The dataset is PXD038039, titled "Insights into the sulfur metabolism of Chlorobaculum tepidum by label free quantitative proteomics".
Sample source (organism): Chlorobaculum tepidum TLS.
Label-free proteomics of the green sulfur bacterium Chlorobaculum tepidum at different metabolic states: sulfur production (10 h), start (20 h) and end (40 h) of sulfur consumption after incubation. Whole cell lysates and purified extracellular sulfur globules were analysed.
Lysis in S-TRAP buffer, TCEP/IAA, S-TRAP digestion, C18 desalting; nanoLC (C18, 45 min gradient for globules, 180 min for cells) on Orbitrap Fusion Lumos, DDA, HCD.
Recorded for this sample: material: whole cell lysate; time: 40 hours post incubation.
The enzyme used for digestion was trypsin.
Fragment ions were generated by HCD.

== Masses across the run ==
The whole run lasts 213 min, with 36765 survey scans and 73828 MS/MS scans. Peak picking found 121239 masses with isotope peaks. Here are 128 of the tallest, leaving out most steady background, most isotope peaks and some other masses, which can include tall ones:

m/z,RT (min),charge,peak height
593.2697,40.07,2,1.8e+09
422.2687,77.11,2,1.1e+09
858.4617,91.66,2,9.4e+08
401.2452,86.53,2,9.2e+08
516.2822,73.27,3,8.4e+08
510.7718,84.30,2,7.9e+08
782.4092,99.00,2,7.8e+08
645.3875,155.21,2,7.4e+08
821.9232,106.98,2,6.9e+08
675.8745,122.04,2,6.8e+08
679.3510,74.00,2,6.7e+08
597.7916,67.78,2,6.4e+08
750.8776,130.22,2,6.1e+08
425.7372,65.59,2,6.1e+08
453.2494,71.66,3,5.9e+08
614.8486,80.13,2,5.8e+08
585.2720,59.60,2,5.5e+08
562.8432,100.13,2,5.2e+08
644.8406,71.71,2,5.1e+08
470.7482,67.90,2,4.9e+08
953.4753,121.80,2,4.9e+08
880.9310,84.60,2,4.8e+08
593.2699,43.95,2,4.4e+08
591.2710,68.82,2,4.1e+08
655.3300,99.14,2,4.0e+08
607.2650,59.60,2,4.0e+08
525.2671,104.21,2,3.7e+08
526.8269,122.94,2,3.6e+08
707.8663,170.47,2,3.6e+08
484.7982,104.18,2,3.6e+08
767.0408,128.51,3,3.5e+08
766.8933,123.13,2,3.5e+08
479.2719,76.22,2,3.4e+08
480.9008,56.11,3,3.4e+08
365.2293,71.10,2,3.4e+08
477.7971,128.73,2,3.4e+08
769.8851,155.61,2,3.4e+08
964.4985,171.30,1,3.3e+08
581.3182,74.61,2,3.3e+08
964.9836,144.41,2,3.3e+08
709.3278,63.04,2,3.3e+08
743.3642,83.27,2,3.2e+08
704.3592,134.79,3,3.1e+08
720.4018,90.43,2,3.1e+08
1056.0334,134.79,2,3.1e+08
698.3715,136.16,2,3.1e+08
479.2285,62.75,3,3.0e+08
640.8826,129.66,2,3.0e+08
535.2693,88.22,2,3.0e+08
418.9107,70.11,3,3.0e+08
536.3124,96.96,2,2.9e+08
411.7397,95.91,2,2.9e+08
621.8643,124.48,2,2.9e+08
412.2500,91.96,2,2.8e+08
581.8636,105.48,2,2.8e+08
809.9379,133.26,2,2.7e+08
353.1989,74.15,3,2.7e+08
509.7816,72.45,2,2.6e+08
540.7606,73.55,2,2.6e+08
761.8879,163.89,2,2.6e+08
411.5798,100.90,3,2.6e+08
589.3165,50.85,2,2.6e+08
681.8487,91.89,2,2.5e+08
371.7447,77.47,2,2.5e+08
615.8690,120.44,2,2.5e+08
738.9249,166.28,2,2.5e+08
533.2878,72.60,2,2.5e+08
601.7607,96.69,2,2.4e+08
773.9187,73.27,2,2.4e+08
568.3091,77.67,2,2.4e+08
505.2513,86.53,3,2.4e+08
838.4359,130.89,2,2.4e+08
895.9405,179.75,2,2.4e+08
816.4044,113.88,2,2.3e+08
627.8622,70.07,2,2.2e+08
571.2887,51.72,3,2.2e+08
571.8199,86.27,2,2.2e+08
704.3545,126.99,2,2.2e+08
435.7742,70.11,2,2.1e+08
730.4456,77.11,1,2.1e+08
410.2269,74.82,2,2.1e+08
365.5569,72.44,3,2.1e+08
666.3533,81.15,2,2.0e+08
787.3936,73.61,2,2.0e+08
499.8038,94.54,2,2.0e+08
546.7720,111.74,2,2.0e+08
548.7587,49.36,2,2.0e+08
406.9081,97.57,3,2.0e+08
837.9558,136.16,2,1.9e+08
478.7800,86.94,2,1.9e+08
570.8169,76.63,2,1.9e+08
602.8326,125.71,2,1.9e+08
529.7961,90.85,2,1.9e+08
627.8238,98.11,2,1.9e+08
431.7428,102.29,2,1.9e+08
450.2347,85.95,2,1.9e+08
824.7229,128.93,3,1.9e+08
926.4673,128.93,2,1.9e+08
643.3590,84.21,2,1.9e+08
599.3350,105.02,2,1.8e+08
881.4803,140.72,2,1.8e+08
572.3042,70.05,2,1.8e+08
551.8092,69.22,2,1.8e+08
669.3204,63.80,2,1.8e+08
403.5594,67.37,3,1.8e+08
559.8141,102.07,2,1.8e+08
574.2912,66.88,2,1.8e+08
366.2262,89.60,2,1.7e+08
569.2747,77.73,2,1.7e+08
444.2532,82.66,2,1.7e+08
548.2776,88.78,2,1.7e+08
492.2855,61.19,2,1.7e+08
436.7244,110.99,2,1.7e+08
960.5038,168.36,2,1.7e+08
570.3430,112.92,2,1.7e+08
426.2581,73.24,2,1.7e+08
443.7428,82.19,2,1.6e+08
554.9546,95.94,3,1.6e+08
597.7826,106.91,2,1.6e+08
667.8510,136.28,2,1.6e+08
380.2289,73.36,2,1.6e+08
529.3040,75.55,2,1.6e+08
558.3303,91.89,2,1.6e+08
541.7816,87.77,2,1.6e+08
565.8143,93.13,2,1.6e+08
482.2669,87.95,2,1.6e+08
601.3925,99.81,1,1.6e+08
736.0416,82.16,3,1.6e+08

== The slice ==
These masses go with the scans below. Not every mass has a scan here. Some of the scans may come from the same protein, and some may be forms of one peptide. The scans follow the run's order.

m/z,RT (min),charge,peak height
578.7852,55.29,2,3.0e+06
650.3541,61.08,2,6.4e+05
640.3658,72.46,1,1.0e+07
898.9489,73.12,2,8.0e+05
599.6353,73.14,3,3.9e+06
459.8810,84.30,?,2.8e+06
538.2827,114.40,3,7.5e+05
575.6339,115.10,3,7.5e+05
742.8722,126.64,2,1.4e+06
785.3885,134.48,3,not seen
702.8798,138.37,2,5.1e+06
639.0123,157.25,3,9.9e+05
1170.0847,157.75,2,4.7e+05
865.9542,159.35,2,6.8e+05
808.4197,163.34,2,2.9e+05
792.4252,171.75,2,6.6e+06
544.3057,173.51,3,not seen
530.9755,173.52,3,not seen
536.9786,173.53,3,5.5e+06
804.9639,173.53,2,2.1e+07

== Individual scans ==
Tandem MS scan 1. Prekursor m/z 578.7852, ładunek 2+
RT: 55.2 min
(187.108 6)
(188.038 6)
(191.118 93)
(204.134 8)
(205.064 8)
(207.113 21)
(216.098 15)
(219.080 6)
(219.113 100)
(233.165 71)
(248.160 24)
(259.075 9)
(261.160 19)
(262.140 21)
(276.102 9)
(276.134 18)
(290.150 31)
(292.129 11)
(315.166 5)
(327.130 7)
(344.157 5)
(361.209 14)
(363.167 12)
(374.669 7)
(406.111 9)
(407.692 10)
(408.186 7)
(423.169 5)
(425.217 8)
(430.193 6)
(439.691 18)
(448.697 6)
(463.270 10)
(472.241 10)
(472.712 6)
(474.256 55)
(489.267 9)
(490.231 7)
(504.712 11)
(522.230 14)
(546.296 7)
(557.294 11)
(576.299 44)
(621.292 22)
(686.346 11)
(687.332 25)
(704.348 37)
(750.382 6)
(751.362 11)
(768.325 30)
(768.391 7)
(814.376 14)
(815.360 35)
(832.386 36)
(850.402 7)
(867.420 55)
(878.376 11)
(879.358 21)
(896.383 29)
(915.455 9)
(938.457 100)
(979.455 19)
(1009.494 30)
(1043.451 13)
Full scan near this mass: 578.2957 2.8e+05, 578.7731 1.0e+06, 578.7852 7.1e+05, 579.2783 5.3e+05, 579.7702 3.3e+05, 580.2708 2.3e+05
Shortlist:
1. FAAYQSQVDK - 99%
Source protein: DUF4292 domain-containing protein (CT1212, Q8KD43)
Fragment matches:
(187.108 6) none
(188.038 6) none
(191.118 93) a2+
(204.134 8) none
(205.064 8) none
(207.113 21) none
(216.098 15) internal QS
(219.080 6) none
(219.113 100) b2+
(233.165 71) none
(248.160 24) none
(259.075 9) none
(261.160 19) none
(262.140 21) y2+
(276.102 9) none
(276.134 18) none
(290.150 31) b3+
(292.129 11) internal YQ
(315.166 5) internal SQV
(327.130 7) none
(344.157 5) internal QSQ
(361.209 14) y3+
(363.167 12) internal AYQ
(374.669 7) none
(406.111 9) none
(407.692 10) none
(408.186 7) none
(423.169 5) none
(425.217 8) none
(430.193 6) internal SQVD
(439.691 18) none
(448.697 6) none
(463.270 10) none
(472.241 10) y4-NH3+
(472.712 6) none
(474.256 55) none
(489.267 9) y4+
(490.231 7) none
(504.712 11) none
(522.230 14) none
(546.296 7) none
(557.294 11) none
(576.299 44) y5+
(621.292 22) none
(686.346 11) y6-H2O+
(687.332 25) y6-NH3+
(704.348 37) none
(750.382 6) none
(751.362 11) none
(768.325 30) none
(768.391 7) none
(814.376 14) none
(815.360 35) none
(832.386 36) none
(850.402 7) y7-NH3+
(867.420 55) y7+
(878.376 11) none
(879.358 21) none
(896.383 29) none
(915.455 9) none
(938.457 100) y8+
(979.455 19) none
(1009.494 30) y9+
(1043.451 13) none
Probably co-isolated: IFQM[Oxidation]M[Oxidation]PETK/2 at m/z 578.77, with y2+ 248.160, b2+ 261.160, y4+ 474.256, y5+ 621.292, y6+ 768.325, y7+ 896.383, y8+ 1043.451

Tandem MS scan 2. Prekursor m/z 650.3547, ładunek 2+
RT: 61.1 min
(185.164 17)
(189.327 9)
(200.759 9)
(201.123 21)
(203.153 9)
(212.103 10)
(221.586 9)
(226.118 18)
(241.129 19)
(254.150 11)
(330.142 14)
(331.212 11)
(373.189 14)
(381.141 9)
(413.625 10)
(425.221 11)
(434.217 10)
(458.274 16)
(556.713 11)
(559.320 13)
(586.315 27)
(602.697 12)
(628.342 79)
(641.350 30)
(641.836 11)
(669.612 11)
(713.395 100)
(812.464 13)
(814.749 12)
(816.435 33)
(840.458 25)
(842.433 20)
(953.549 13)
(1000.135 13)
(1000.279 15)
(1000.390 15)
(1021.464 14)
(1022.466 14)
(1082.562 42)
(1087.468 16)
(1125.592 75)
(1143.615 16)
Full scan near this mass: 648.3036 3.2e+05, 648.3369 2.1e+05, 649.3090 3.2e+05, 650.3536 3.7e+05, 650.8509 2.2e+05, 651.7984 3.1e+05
Shortlist:
1. TVTREPGVLGDR - 99%
Source protein: DUF4292 domain-containing protein (CT1212, Q8KD43)
Fragment matches:
(185.164 17) none
(189.327 9) none
(200.759 9) none
(201.123 21) b2+
(203.153 9) none
(212.103 10) none
(221.586 9) none
(226.118 18) none
(241.129 19) none
(254.150 11) internal PGV
(330.142 14) y3-NH3+
(331.212 11) none
(373.189 14) none
(381.141 9) none
(413.625 10) none
(425.221 11) none
(434.217 10) none
(458.274 16) b4+
(556.713 11) none
(559.320 13) y5+
(586.315 27) none
(602.697 12) none
(628.342 79) none
(641.350 30) precursor-H2O++
(641.836 11) precursor-NH3++
(669.612 11) none
(713.395 100) y7+
(812.464 13) a8+
(814.749 12) none
(816.435 33) none
(840.458 25) b8+
(842.433 20) y8+
(953.549 13) b9+
(1000.135 13) none
(1000.279 15) none
(1000.390 15) none
(1021.464 14) none
(1022.466 14) none
(1082.562 42) y10-NH3+
(1087.468 16) none
(1125.592 75) b11+
(1143.615 16) none

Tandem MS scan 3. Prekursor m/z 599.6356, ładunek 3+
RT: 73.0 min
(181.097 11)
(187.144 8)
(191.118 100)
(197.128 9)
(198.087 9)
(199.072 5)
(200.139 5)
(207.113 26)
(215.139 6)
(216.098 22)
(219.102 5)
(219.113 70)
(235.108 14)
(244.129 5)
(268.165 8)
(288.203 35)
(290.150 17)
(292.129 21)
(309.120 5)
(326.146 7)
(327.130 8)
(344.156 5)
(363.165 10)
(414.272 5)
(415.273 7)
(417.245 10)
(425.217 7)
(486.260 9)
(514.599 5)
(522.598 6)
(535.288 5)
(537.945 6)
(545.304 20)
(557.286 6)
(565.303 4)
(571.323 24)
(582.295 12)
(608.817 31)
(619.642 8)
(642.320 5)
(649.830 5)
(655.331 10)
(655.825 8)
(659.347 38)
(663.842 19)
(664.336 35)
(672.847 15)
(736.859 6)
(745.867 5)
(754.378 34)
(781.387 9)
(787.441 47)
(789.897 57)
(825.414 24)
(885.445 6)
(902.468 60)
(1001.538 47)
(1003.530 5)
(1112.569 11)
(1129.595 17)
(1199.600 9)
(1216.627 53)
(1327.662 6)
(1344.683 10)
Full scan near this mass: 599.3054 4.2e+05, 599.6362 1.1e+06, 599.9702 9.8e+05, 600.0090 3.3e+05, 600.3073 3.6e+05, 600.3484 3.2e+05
Relative to scan 1, this peptide measures about 640.33 Da heavier. Recurring here: scan 1's b2+ and b3+. Moved by the same mass: scan 1's y2+ to 902.468 (y8+ here), y3+ to 1001.538 (y9+ here), y4+ to 1129.595 (y10+ here), y5+ to 1216.627 (y11+ here).
Shortlist:
1. FAAYQSQVDKNGAELR - 99%
Source protein: DUF4292 domain-containing protein (CT1212, Q8KD43)
Fragment matches:
(181.097 11) none
(187.144 8) none
(191.118 100) a2+
(197.128 9) none
(198.087 9) internal QS-H2O
(199.072 5) none
(200.139 5) none
(207.113 26) internal AY-CO
(215.139 6) none
(216.098 22) internal QS
(219.102 5) none
(219.113 70) b2+
(235.108 14) internal AY
(244.129 5) internal DK
(268.165 8) none
(288.203 35) y2+
(290.150 17) b3+
(292.129 21) internal YQ
(309.120 5) none
(326.146 7) internal QSQ-H2O
(327.130 8) none
(344.156 5) internal QSQ
(363.165 10) internal AYQ
(414.272 5) none
(415.273 7) none
(417.245 10) y3+
(425.217 7) none
(486.260 9) none
(514.599 5) none
(522.598 6) none
(535.288 5) none
(537.945 6) none
(545.304 20) y5+
(557.286 6) none
(565.303 4) y10++
(571.323 24) none
(582.295 12) none
(608.817 31) y11++
(619.642 8) none
(642.320 5) y6-NH3+
(649.830 5) none
(655.331 10) none
(655.825 8) none
(659.347 38) y6+
(663.842 19) y12-H2O++
(664.336 35) y12-NH3++
(672.847 15) y12++
(736.859 6) none
(745.867 5) y13-NH3++
(754.378 34) y13++
(781.387 9) y14-NH3++
(787.441 47) y7+
(789.897 57) y14++
(825.414 24) y15++
(885.445 6) y8-NH3+
(902.468 60) y8+
(1001.538 47) y9+
(1003.530 5) none
(1112.569 11) y10-NH3+
(1129.595 17) y10+
(1199.600 9) y11-NH3+
(1216.627 53) y11+
(1327.662 6) y12-NH3+
(1344.683 10) y12+

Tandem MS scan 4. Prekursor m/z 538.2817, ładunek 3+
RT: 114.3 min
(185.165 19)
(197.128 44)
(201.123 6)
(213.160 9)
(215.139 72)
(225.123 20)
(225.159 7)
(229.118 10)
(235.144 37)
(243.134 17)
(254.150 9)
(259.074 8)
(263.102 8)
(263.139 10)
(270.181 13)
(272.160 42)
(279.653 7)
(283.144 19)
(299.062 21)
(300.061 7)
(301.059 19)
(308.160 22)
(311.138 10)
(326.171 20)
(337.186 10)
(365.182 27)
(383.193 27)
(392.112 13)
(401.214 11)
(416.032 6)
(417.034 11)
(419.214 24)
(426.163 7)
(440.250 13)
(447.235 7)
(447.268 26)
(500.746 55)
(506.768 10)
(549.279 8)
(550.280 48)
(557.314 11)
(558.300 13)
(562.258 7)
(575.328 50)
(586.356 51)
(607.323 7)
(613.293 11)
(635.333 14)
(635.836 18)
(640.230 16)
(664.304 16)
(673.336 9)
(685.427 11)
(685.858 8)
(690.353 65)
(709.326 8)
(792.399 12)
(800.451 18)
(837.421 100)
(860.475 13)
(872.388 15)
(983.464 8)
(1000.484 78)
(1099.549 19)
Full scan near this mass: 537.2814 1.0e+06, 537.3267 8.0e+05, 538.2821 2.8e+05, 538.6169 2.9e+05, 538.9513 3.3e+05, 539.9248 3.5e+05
Shortlist:
1. ELTGLVYFDQSGRK - 99%
Source protein: DUF4292 domain-containing protein (CT1212, Q8KD43)
Fragment matches:
(185.165 19) internal LV-CO
(197.128 44) none
(201.123 6) none
(213.160 9) internal LV
(215.139 72) a2+
(225.123 20) b2-H2O+
(225.159 7) none
(229.118 10) none
(235.144 37) internal VY-CO
(243.134 17) b2+
(254.150 9) internal LTG-H2O
(259.074 8) none
(263.102 8) internal FD
(263.139 10) internal VY
(270.181 13) internal GLV
(272.160 42) internal LTG
(279.653 7) y5-NH3++
(283.144 19) internal YF-CO
(299.062 21) none
(300.061 7) none
(301.059 19) none
(308.160 22) none
(311.138 10) internal YF
(326.171 20) b3-H2O+
(337.186 10) none
(365.182 27) none
(383.193 27) b4-H2O+
(392.112 13) none
(401.214 11) none
(416.032 6) none
(417.034 11) none
(419.214 24) y7++
(426.163 7) internal YFD
(440.250 13) none
(447.235 7) none
(447.268 26) y4+
(500.746 55) y8++
(506.768 10) none
(549.279 8) none
(550.280 48) y9++
(557.314 11) y5-H2O+
(558.300 13) y5-NH3+
(562.258 7) none
(575.328 50) y5+
(586.356 51) none
(607.323 7) none
(613.293 11) none
(635.333 14) y11++
(635.836 18) y11++ 13C
(640.230 16) none
(664.304 16) none
(673.336 9) none
(685.427 11) none
(685.858 8) y12++
(690.353 65) y6+
(709.326 8) none
(792.399 12) none
(800.451 18) none
(837.421 100) y7+
(860.475 13) none
(872.388 15) none
(983.464 8) y8-NH3+
(1000.484 78) y8+
(1099.549 19) y9+

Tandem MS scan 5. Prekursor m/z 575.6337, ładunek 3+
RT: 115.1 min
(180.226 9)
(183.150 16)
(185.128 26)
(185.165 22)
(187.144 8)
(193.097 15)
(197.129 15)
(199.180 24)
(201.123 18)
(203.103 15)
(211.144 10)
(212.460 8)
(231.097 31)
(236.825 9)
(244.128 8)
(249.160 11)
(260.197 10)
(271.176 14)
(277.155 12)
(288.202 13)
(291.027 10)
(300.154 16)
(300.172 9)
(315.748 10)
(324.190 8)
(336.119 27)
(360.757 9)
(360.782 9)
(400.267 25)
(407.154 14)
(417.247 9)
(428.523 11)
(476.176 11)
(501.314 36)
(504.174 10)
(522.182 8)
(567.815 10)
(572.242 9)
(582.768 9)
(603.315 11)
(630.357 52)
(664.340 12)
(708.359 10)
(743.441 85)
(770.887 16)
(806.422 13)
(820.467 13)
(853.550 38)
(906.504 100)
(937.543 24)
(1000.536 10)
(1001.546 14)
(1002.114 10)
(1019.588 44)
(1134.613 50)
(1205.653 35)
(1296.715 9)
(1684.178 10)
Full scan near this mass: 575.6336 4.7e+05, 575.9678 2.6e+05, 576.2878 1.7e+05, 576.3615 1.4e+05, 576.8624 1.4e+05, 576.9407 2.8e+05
Shortlist:
1. ALDGYADLYLETPKR - 99%
Source protein: DUF4292 domain-containing protein (CT1212, Q8KD43)
Fragment matches:
(180.226 9) none
(183.150 16) none
(185.128 26) b2+
(185.165 22) none
(187.144 8) none
(193.097 15) none
(197.129 15) none
(199.180 24) none
(201.123 18) none
(203.103 15) internal ET-CO
(211.144 10) none
(212.460 8) none
(231.097 31) internal ET
(236.825 9) none
(244.128 8) none
(249.160 11) internal LY-CO
(260.197 10) none
(271.176 14) none
(277.155 12) internal LY
(288.202 13) none
(291.027 10) none
(300.154 16) b3+
(300.172 9) none
(315.748 10) none
(324.190 8) none
(336.119 27) internal DGY
(360.757 9) none
(360.782 9) none
(400.267 25) y3+
(407.154 14) internal DGYA
(417.247 9) none
(428.523 11) none
(476.176 11) none
(501.314 36) y4+
(504.174 10) none
(522.182 8) none
(567.815 10) y9++
(572.242 9) none
(582.768 9) none
(603.315 11) none
(630.357 52) y5+
(664.340 12) none
(708.359 10) none
(743.441 85) y6+
(770.887 16) y13++
(806.422 13) none
(820.467 13) none
(853.550 38) none
(906.504 100) y7+
(937.543 24) none
(1000.536 10) none
(1001.546 14) none
(1002.114 10) none
(1019.588 44) y8+
(1134.613 50) y9+
(1205.653 35) y10+
(1296.715 9) none
(1684.178 10) none

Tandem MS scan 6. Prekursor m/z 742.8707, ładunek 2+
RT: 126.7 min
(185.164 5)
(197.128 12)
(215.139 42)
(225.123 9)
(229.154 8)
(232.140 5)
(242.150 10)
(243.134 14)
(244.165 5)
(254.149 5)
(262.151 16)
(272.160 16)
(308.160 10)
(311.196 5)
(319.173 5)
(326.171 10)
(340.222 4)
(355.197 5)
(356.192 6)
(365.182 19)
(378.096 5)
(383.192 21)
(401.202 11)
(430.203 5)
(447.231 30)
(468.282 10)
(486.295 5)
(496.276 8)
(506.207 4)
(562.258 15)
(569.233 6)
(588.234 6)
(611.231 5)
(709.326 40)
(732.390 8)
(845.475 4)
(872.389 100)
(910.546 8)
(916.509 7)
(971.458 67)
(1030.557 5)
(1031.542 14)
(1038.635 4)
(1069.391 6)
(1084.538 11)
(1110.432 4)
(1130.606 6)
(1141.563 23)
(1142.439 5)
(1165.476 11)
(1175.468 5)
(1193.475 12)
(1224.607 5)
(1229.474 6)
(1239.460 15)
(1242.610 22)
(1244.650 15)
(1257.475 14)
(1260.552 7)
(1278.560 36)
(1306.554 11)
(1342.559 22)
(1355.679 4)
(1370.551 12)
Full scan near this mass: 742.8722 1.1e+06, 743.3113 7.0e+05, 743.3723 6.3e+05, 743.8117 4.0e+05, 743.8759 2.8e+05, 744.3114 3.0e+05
Relative to scan 4, this peptide measures about 128.10 Da lighter. The peaks in common include scan 4's b2+. Shifted by that mass: scan 4's y4+ to 319.173 (y3+ here), y5+ to 447.231 (y4+ here), y6+ to 562.258 (y5+ here), y7+ to 709.326 (y6+ here), y8+ to 872.389 (y7+ here).
Shortlist:
1. ELTGLVYFDQSGR - 99%
Source protein: DUF4292 domain-containing protein (CT1212, Q8KD43)
Fragment matches:
(185.164 5) none
(197.128 12) none
(215.139 42) a2+
(225.123 9) b2-H2O+
(229.154 8) none
(232.140 5) y2+
(242.150 10) none
(243.134 14) b2+
(244.165 5) none
(254.149 5) internal LTG-H2O
(262.151 16) none
(272.160 16) internal LTG
(308.160 10) none
(311.196 5) none
(319.173 5) y3+
(326.171 10) b3-H2O+
(340.222 4) none
(355.197 5) none
(356.192 6) none
(365.182 19) none
(378.096 5) none
(383.192 21) b4-H2O+
(401.202 11) b4+
(430.203 5) y4-NH3+
(447.231 30) y4+
(468.282 10) none
(486.295 5) none
(496.276 8) b5-H2O+
(506.207 4) none
(562.258 15) y5+
(569.233 6) none
(588.234 6) none
(611.231 5) none
(709.326 40) y6+
(732.390 8) none
(845.475 4) none
(872.389 100) y7+
(910.546 8) none
(916.509 7) none
(971.458 67) y8+
(1030.557 5) none
(1031.542 14) none
(1038.635 4) none
(1069.391 6) none
(1084.538 11) y9+
(1110.432 4) none
(1130.606 6) none
(1141.563 23) y10+
(1142.439 5) none
(1165.476 11) none
(1175.468 5) none
(1193.475 12) none
(1224.607 5) y11-H2O+
(1229.474 6) none
(1239.460 15) none
(1242.610 22) y11+
(1244.650 15) none
(1257.475 14) none
(1260.552 7) none
(1278.560 36) none
(1306.554 11) none
(1342.559 22) none
(1355.679 4) none
(1370.551 12) none

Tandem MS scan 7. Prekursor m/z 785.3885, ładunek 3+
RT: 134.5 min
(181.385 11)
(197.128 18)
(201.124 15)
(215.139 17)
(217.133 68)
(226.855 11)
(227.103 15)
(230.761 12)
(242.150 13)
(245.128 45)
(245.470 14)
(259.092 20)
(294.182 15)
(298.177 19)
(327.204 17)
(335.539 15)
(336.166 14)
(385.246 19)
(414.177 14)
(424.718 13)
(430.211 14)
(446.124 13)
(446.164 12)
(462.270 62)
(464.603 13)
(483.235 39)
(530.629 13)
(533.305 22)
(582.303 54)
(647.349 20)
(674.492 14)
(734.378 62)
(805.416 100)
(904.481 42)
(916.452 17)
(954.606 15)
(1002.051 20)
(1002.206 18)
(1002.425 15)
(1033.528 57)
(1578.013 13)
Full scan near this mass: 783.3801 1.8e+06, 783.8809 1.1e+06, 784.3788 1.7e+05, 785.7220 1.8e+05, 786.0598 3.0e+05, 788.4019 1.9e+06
Shortlist:
1. VALTPEM[Oxidation]TGLYEEVASNASTVR - 90%
Source protein: DUF4292 domain-containing protein (CT1212, Q8KD43)
Fragment matches:
(181.385 11) none
(197.128 18) none
(201.124 15) none
(215.139 17) none
(217.133 68) none
(226.855 11) none
(227.103 15) none
(230.761 12) none
(242.150 13) none
(245.128 45) none
(245.470 14) none
(259.092 20) none
(294.182 15) none
(298.177 19) none
(327.204 17) none
(335.539 15) none
(336.166 14) none
(385.246 19) b4+
(414.177 14) none
(424.718 13) none
(430.211 14) none
(446.124 13) none
(446.164 12) none
(462.270 62) y4+
(464.603 13) none
(483.235 39) none
(530.629 13) none
(533.305 22) y5+
(582.303 54) none
(647.349 20) y6+
(674.492 14) none
(734.378 62) y7+
(805.416 100) y8+
(904.481 42) y9+
(916.452 17) b9+
(954.606 15) none
(1002.051 20) none
(1002.206 18) none
(1002.425 15) none
(1033.528 57) y10+
(1578.013 13) none

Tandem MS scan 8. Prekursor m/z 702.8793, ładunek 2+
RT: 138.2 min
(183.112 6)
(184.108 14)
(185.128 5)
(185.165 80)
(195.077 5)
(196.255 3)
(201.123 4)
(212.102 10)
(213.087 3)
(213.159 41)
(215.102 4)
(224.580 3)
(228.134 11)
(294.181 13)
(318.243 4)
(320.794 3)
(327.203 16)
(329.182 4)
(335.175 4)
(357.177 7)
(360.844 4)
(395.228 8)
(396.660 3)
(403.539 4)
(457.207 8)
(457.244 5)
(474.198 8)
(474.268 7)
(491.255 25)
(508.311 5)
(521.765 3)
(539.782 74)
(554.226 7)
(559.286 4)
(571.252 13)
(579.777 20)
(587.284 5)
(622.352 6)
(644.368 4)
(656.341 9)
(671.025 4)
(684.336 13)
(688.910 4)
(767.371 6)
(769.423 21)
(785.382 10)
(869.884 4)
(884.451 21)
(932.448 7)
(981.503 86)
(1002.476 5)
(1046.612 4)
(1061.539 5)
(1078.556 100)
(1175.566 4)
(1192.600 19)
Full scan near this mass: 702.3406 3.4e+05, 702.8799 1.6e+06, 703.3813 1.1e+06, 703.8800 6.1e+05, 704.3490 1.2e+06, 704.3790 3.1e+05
Shortlist:
1. VINPPDFNITFK - 99%
Source protein: DUF4292 domain-containing protein (CT1212, Q8KD43)
Fragment matches:
(183.112 6) none
(184.108 14) internal NP-CO
(185.128 5) none
(185.165 80) a2+
(195.077 5) none
(196.255 3) none
(201.123 4) none
(212.102 10) internal NP
(213.087 3) internal PD
(213.159 41) b2+
(215.102 4) none
(224.580 3) none
(228.134 11) internal IN
(294.181 13) y2+
(318.243 4) none
(320.794 3) none
(327.203 16) b3+
(329.182 4) internal NIT
(335.175 4) none
(357.177 7) none
(360.844 4) none
(395.228 8) y3+
(396.660 3) none
(403.539 4) none
(457.207 8) internal PPDF
(457.244 5) none
(474.198 8) internal PDFN
(474.268 7) none
(491.255 25) y8++
(508.311 5) y4+
(521.765 3) none
(539.782 74) y9++
(554.226 7) none
(559.286 4) none
(571.252 13) internal PPDFN
(579.777 20) none
(587.284 5) internal PDFNI
(622.352 6) y5+
(644.368 4) none
(656.341 9) none
(671.025 4) none
(684.336 13) internal PPDFNI
(688.910 4) none
(767.371 6) none
(769.423 21) y6+
(785.382 10) none
(869.884 4) none
(884.451 21) y7+
(932.448 7) none
(981.503 86) y8+
(1002.476 5) none
(1046.612 4) none
(1061.539 5) y9-NH3+
(1078.556 100) y9+
(1175.566 4) y10-NH3+
(1192.600 19) y10+

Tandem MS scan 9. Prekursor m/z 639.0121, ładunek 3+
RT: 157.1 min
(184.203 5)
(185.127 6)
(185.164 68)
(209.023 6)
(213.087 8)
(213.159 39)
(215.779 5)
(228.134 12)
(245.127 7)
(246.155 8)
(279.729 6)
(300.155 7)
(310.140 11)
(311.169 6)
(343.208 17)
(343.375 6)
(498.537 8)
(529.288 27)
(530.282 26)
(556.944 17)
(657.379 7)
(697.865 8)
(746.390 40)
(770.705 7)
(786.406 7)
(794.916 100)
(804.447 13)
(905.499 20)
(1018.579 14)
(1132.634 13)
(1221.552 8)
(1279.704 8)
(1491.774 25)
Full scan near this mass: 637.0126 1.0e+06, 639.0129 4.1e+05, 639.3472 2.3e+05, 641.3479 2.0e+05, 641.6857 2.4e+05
Against scan 8, the neutral mass is about 510.27 Da heavier. The peaks in common include scan 8's b2+. Moved by the same mass: scan 8's y2+ to 804.447 (y6+ here), y3+ to 905.499 (y7+ here), y4+ to 1018.579 (y8+ here), y5+ to 1132.634 (y9+ here), y6+ to 1279.704 (y10+ here).
Shortlist:
1. VINPPDFNITFKWPAR - 99%
Source protein: DUF4292 domain-containing protein (CT1212, Q8KD43)
Fragment matches:
(184.203 5) none
(185.127 6) none
(185.164 68) a2+
(209.023 6) none
(213.087 8) internal PD
(213.159 39) b2+
(215.779 5) none
(228.134 12) internal IN
(245.127 7) none
(246.155 8) y2+
(279.729 6) none
(300.155 7) none
(310.140 11) internal PPD
(311.169 6) none
(343.208 17) y3+
(343.375 6) none
(498.537 8) none
(529.288 27) y4+
(530.282 26) y13+++
(556.944 17) none
(657.379 7) y5+
(697.865 8) y11++
(746.390 40) y12++
(770.705 7) none
(786.406 7) y13-NH3++
(794.916 100) y13++
(804.447 13) y6+
(905.499 20) y7+
(1018.579 14) y8+
(1132.634 13) y9+
(1221.552 8) none
(1279.704 8) y10+
(1491.774 25) y12+

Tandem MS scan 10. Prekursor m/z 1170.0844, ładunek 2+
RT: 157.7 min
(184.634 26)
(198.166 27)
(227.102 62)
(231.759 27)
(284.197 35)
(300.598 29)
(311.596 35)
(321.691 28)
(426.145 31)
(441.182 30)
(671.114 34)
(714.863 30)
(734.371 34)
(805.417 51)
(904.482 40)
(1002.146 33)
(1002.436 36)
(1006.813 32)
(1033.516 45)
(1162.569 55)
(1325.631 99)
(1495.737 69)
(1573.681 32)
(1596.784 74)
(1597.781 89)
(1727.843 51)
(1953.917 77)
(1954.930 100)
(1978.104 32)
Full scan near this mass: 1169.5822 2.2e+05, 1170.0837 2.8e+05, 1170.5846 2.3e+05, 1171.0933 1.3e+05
Shortlist:
1. VALTPEMTGLYEEVASNASTVR as its M+1 isotope - 99%
Source protein: DUF4292 domain-containing protein (CT1212, Q8KD43)
Fragment matches:
(184.634 26) none
(198.166 27) none
(227.102 62) internal PE
(231.759 27) none
(284.197 35) b3+
(300.598 29) none
(311.596 35) none
(321.691 28) none
(426.145 31) none
(441.182 30) none
(671.114 34) none
(714.863 30) none
(734.371 34) none
(805.417 51) y8+
(904.482 40) y9+
(1002.146 33) none
(1002.436 36) none
(1006.813 32) none
(1033.516 45) none
(1162.569 55) y11+
(1325.631 99) y12+
(1495.737 69) y14+
(1573.681 32) none
(1596.784 74) y15+
(1597.781 89) y15+ 13C
(1727.843 51) none
(1953.917 77) y18+
(1954.930 100) y18+ 13C
(1978.104 32) none

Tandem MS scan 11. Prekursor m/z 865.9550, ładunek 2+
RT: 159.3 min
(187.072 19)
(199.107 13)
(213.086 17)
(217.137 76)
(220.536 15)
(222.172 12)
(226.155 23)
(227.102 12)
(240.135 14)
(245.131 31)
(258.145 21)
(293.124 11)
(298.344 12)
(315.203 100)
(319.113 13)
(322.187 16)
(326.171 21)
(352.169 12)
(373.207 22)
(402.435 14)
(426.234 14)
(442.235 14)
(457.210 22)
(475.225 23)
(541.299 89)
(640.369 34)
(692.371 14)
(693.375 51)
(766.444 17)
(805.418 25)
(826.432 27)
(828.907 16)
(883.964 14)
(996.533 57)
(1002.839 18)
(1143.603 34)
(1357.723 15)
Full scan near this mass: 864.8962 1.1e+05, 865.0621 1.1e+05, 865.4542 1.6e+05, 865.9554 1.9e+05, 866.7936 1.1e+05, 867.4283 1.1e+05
Shortlist:
1. MIETLFGIADVPEPAK - 99%
Source protein: DUF4292 domain-containing protein (CT1212, Q8KD43)
Fragment matches:
(187.072 19) internal AD
(199.107 13) internal PE-CO
(213.086 17) none
(217.137 76) a2+
(220.536 15) none
(222.172 12) none
(226.155 23) none
(227.102 12) internal PE
(240.135 14) none
(245.131 31) b2+
(258.145 21) none
(293.124 11) none
(298.344 12) none
(315.203 100) y3+
(319.113 13) none
(322.187 16) none
(326.171 21) internal VPE
(352.169 12) none
(373.207 22) none
(402.435 14) none
(426.234 14) y4-H2O+
(442.235 14) none
(457.210 22) b4-H2O+
(475.225 23) b4+
(541.299 89) y5+
(640.369 34) y6+
(692.371 14) none
(693.375 51) none
(766.444 17) none
(805.418 25) none
(826.432 27) y8+
(828.907 16) none
(883.964 14) none
(996.533 57) y10+
(1002.839 18) none
(1143.603 34) y11+
(1357.723 15) y13+

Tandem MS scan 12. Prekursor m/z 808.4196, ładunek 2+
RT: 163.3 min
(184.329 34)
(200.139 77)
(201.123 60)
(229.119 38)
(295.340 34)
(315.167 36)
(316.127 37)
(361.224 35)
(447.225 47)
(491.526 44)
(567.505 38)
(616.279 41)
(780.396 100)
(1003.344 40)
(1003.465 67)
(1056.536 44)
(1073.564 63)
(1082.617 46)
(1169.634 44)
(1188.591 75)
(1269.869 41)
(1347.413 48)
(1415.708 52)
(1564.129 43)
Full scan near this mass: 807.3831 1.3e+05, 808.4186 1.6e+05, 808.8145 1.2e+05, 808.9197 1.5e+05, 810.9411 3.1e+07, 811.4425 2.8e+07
Shortlist:
1. TVNLDEVERLPW[Dioxidation]L - 85%
Source protein: DUF4292 domain-containing protein (CT1212, Q8KD43)
Fragment matches:
(184.329 34) none
(200.139 77) none
(201.123 60) b2+
(229.119 38) none
(295.340 34) none
(315.167 36) b3+
(316.127 37) none
(361.224 35) none
(447.225 47) y3+
(491.526 44) none
(567.505 38) none
(616.279 41) none
(780.396 100) none
(1003.344 40) none
(1003.465 67) none
(1056.536 44) b9+
(1073.564 63) y8+
(1082.617 46) none
(1169.634 44) none
(1188.591 75) y9+
(1269.869 41) none
(1347.413 48) none
(1415.708 52) y11+
(1564.129 43) none

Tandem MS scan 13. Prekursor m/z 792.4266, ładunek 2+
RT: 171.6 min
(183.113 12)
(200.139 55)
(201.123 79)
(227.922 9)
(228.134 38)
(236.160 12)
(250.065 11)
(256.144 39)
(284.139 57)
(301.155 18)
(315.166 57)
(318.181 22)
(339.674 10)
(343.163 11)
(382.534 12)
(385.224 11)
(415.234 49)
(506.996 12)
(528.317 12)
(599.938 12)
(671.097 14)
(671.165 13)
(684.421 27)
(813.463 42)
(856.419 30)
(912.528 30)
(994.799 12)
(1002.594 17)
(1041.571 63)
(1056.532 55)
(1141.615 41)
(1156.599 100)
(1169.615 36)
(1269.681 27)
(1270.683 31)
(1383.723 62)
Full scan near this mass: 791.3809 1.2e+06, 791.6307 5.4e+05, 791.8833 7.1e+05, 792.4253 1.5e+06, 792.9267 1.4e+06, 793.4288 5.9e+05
Compared with scan 12, this peptide measures about 31.99 Da lighter. Recurring here: scan 12's b2+, b3+ and b9+. Shifted by that mass: scan 12's y3+ to 415.234, y8+ to 1041.571, y9+ to 1156.599, y11+ to 1383.723.
Shortlist:
1. TVNLDEVERLPWL - 99%
Source protein: DUF4292 domain-containing protein (CT1212, Q8KD43)
Fragment matches:
(183.113 12) b2-H2O+
(200.139 55) internal NL-CO
(201.123 79) b2+
(227.922 9) none
(228.134 38) internal NL
(236.160 12) none
(250.065 11) none
(256.144 39) internal PW-CO
(284.139 57) internal PW
(301.155 18) none
(315.166 57) b3+
(318.181 22) y2+
(339.674 10) none
(343.163 11) internal NLD
(382.534 12) none
(385.224 11) none
(415.234 49) y3+
(506.996 12) none
(528.317 12) y4+
(599.938 12) none
(671.097 14) none
(671.165 13) none
(684.421 27) y5+
(813.463 42) y6+
(856.419 30) none
(912.528 30) y7+
(994.799 12) none
(1002.594 17) none
(1041.571 63) y8+
(1056.532 55) b9+
(1141.615 41) a10+
(1156.599 100) y9+
(1169.615 36) b10+
(1269.681 27) y10+
(1270.683 31) y10+ 13C
(1383.723 62) y11+

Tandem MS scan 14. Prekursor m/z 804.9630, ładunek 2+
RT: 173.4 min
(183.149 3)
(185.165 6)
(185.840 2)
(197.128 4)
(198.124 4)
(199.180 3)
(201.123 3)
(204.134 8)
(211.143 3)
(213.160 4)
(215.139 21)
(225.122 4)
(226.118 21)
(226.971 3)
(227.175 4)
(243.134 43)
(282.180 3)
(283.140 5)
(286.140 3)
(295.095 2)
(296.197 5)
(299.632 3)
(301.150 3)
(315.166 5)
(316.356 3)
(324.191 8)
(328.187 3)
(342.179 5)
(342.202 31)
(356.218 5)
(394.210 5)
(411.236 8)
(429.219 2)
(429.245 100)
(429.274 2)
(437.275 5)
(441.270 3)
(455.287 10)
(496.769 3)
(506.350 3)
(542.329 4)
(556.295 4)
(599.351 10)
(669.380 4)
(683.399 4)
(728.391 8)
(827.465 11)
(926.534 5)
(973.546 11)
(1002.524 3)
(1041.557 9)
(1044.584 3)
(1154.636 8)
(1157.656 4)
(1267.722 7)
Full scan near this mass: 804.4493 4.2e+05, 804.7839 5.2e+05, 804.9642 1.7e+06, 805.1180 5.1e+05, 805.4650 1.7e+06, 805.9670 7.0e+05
Shortlist:
1. ELVLLDVVEGIPQGK - 99%
Source protein: Malate dehydrogenase (mdh, P80039)
Fragment matches:
(183.149 3) internal IP-CO
(185.165 6) internal LV-CO
(185.840 2) none
(197.128 4) none
(198.124 4) internal PQ-CO
(199.180 3) internal LL-CO
(201.123 3) none
(204.134 8) y2+
(211.143 3) internal IP
(213.160 4) internal LV
(215.139 21) a2+
(225.122 4) b2-H2O+
(226.118 21) internal PQ
(226.971 3) none
(227.175 4) internal LL
(243.134 43) b2+
(282.180 3) none
(283.140 5) internal PQG
(286.140 3) internal VEG
(295.095 2) none
(296.197 5) none
(299.632 3) none
(301.150 3) none
(315.166 5) y3-NH3+
(316.356 3) none
(324.191 8) b3-H2O+
(328.187 3) internal LDV
(342.179 5) none
(342.202 31) b3+
(356.218 5) none
(394.210 5) none
(411.236 8) y4-H2O+
(429.219 2) none
(429.245 100) y4+
(429.274 2) none
(437.275 5) b4-H2O+
(441.270 3) internal VLLD
(455.287 10) b4+
(496.769 3) none
(506.350 3) none
(542.329 4) y5+
(556.295 4) none
(599.351 10) y6+
(669.380 4) none
(683.399 4) b6+
(728.391 8) y7+
(827.465 11) y8+
(926.534 5) y9+
(973.546 11) none
(1002.524 3) none
(1041.557 9) y10+
(1044.584 3) none
(1154.636 8) y11+
(1157.656 4) none
(1267.722 7) y12+

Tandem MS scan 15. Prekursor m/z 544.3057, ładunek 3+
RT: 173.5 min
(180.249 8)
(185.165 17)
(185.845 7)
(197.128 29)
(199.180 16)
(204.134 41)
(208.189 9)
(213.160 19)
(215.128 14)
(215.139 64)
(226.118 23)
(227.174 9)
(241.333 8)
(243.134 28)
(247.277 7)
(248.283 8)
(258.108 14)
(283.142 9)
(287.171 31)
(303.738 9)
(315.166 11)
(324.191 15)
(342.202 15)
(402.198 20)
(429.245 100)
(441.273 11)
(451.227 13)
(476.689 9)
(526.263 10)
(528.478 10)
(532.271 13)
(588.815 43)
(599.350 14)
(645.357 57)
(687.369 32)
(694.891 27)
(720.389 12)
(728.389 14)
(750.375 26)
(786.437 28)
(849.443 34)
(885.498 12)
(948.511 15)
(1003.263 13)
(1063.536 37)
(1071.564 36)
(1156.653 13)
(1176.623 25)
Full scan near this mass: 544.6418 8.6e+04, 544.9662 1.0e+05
Against scan 14, this peptide measures about 21.98 Da heavier. The peaks in common include scan 14's b2+, b3+, y2+, y4+ and y6+. Shifted by that mass: that scan's y7+ to 750.375, y8+ to 849.443, y9+ to 948.511, y10+ to 1063.536, y11+ to 1176.623.
Shortlist:
1. ELVLLDVVEGIPQGK, carrying a sodium ion in place of a proton (+21.982 Da) at an undetermined site - 90%
Source protein: Malate dehydrogenase (mdh, P80039)
Fragment matches:
(180.249 8) none
(185.165 17) internal LV-CO
(185.845 7) none
(197.128 29) none
(199.180 16) internal LL-CO
(204.134 41) y2+
(208.189 9) none
(213.160 19) internal LV
(215.128 14) y4++
(215.139 64) a2+
(226.118 23) internal PQ
(227.174 9) internal LL
(241.333 8) none
(243.134 28) b2+
(247.277 7) none
(248.283 8) none
(258.108 14) none
(283.142 9) internal PQG
(287.171 31) none
(303.738 9) none
(315.166 11) y3-NH3+
(324.191 15) b3-H2O+
(342.202 15) b3+
(402.198 20) none
(429.245 100) y4+
(441.273 11) internal VLLD
(451.227 13) none
(476.689 9) none
(526.263 10) none
(528.478 10) none
(532.271 13) y10++
(588.815 43) y11++
(599.350 14) y6+
(645.357 57) y12++
(687.369 32) none
(694.891 27) y13++
(720.389 12) none
(728.389 14) none
(750.375 26) y7+
(786.437 28) none
(849.443 34) y8+
(885.498 12) none
(948.511 15) y9+
(1003.263 13) none
(1063.536 37) y10+
(1071.564 36) b10-H2O+
(1156.653 13) none
(1176.623 25) y11+

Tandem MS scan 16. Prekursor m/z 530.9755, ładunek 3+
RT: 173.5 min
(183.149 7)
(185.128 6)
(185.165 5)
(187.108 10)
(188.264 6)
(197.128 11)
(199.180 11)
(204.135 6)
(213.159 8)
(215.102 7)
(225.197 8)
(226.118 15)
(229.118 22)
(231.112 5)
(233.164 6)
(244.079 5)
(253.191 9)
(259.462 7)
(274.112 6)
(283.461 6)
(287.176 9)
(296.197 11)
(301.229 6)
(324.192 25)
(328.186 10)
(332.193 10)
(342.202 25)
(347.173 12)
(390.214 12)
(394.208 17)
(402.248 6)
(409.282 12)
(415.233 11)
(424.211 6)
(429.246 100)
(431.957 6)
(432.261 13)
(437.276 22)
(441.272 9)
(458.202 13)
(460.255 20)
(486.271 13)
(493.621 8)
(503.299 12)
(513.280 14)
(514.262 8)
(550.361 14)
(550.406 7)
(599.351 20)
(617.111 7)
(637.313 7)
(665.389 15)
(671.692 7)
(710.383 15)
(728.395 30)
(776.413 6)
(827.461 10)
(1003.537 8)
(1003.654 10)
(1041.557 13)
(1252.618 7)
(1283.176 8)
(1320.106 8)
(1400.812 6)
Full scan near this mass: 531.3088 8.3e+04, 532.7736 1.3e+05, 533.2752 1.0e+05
Relative to scan 14, this peptide measures about 18.01 Da lighter. Recurring here: scan 14's y2+, y4+, y6+, y7+, y8+ and y10+. Shifted by that mass: that scan's b3+ to 324.192, b4+ to 437.276, b6+ to 665.389.
Shortlist:
1. [Glu->pyro-Glu]-ELVLLDVVEGIPQGK - 70%
Source protein: Malate dehydrogenase (mdh, P80039), if the peptide is right
Fragment matches:
(183.149 7) none
(185.128 6) none
(185.165 5) internal LV-CO
(187.108 10) y2-NH3+
(188.264 6) none
(197.128 11) a2+
(199.180 11) none
(204.135 6) y2+
(213.159 8) internal LV
(215.102 7) internal DV
(225.197 8) none
(226.118 15) internal PQ
(229.118 22) internal LD
(231.112 5) none
(233.164 6) none
(244.079 5) none
(253.191 9) none
(259.462 7) none
(274.112 6) none
(283.461 6) none
(287.176 9) none
(296.197 11) a3+
(301.229 6) none
(324.192 25) b3+
(328.186 10) internal LDV
(332.193 10) y3+
(342.202 25) internal LLD
(347.173 12) none
(390.214 12) none
(394.208 17) none
(402.248 6) none
(409.282 12) a4+
(415.233 11) none
(424.211 6) none
(429.246 100) y4+
(431.957 6) none
(432.261 13) none
(437.276 22) b4+
(441.272 9) internal VLLD
(458.202 13) none
(460.255 20) none
(486.271 13) none
(493.621 8) none
(503.299 12) none
(513.280 14) none
(514.262 8) none
(550.361 14) b5+
(550.406 7) none
(599.351 20) y6+
(617.111 7) none
(637.313 7) none
(665.389 15) b6+
(671.692 7) none
(710.383 15) y7-H2O+
(728.395 30) y7+
(776.413 6) none
(827.461 10) y8+
(1003.537 8) none
(1003.654 10) none
(1041.557 13) y10+
(1252.618 7) none
(1283.176 8) none
(1320.106 8) none
(1400.812 6) none

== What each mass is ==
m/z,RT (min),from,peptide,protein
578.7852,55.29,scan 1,FAAYQSQVDK,DUF4292 domain-containing protein (Q8KD43)
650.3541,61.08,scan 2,TVTREPGVLGDR,DUF4292 domain-containing protein (Q8KD43)
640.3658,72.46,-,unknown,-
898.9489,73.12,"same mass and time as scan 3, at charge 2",FAAYQSQVDKNGAELR,DUF4292 domain-containing protein (Q8KD43)
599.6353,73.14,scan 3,FAAYQSQVDKNGAELR,DUF4292 domain-containing protein (Q8KD43)
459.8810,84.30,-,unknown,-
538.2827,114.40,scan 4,ELTGLVYFDQSGRK,DUF4292 domain-containing protein (Q8KD43)
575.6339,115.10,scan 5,ALDGYADLYLETPKR,DUF4292 domain-containing protein (Q8KD43)
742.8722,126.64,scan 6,ELTGLVYFDQSGR,DUF4292 domain-containing protein (Q8KD43)
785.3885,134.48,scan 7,VALTPEM[Oxidation]TGLYEEVASNASTVR,DUF4292 domain-containing protein (Q8KD43)
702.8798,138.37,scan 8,VINPPDFNITFK,DUF4292 domain-containing protein (Q8KD43)
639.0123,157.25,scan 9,VINPPDFNITFKWPAR,DUF4292 domain-containing protein (Q8KD43)
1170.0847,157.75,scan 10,VALTPEMTGLYEEVASNASTVR as its M+1 isotope,DUF4292 domain-containing protein (Q8KD43)
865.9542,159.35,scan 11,MIETLFGIADVPEPAK,DUF4292 domain-containing protein (Q8KD43)
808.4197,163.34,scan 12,TVNLDEVERLPW[Dioxidation]L,DUF4292 domain-containing protein (Q8KD43)
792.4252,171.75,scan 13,TVNLDEVERLPWL,DUF4292 domain-containing protein (Q8KD43)
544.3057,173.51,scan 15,"ELVLLDVVEGIPQGK, carrying a sodium ion in place of a proton (+21.982 Da) at an undetermined site",mdh
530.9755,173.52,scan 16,[Glu->pyro-Glu]-ELVLLDVVEGIPQGK (uncertain),"mdh, if the peptide is right"
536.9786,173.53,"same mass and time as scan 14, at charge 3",ELVLLDVVEGIPQGK,mdh
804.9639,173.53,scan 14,ELVLLDVVEGIPQGK,mdh

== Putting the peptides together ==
- Scans 1, 2, 3, 4, 5, 6, 7, 8, 9, 10, 11, 12 and 13: 11 peptides of DUF4292 domain-containing protein (CT1212, Q8KD43). These scans cover residues 41-89, 161-176, 209-222, 228-243, 272-287 and 290-302 of its 302 residues.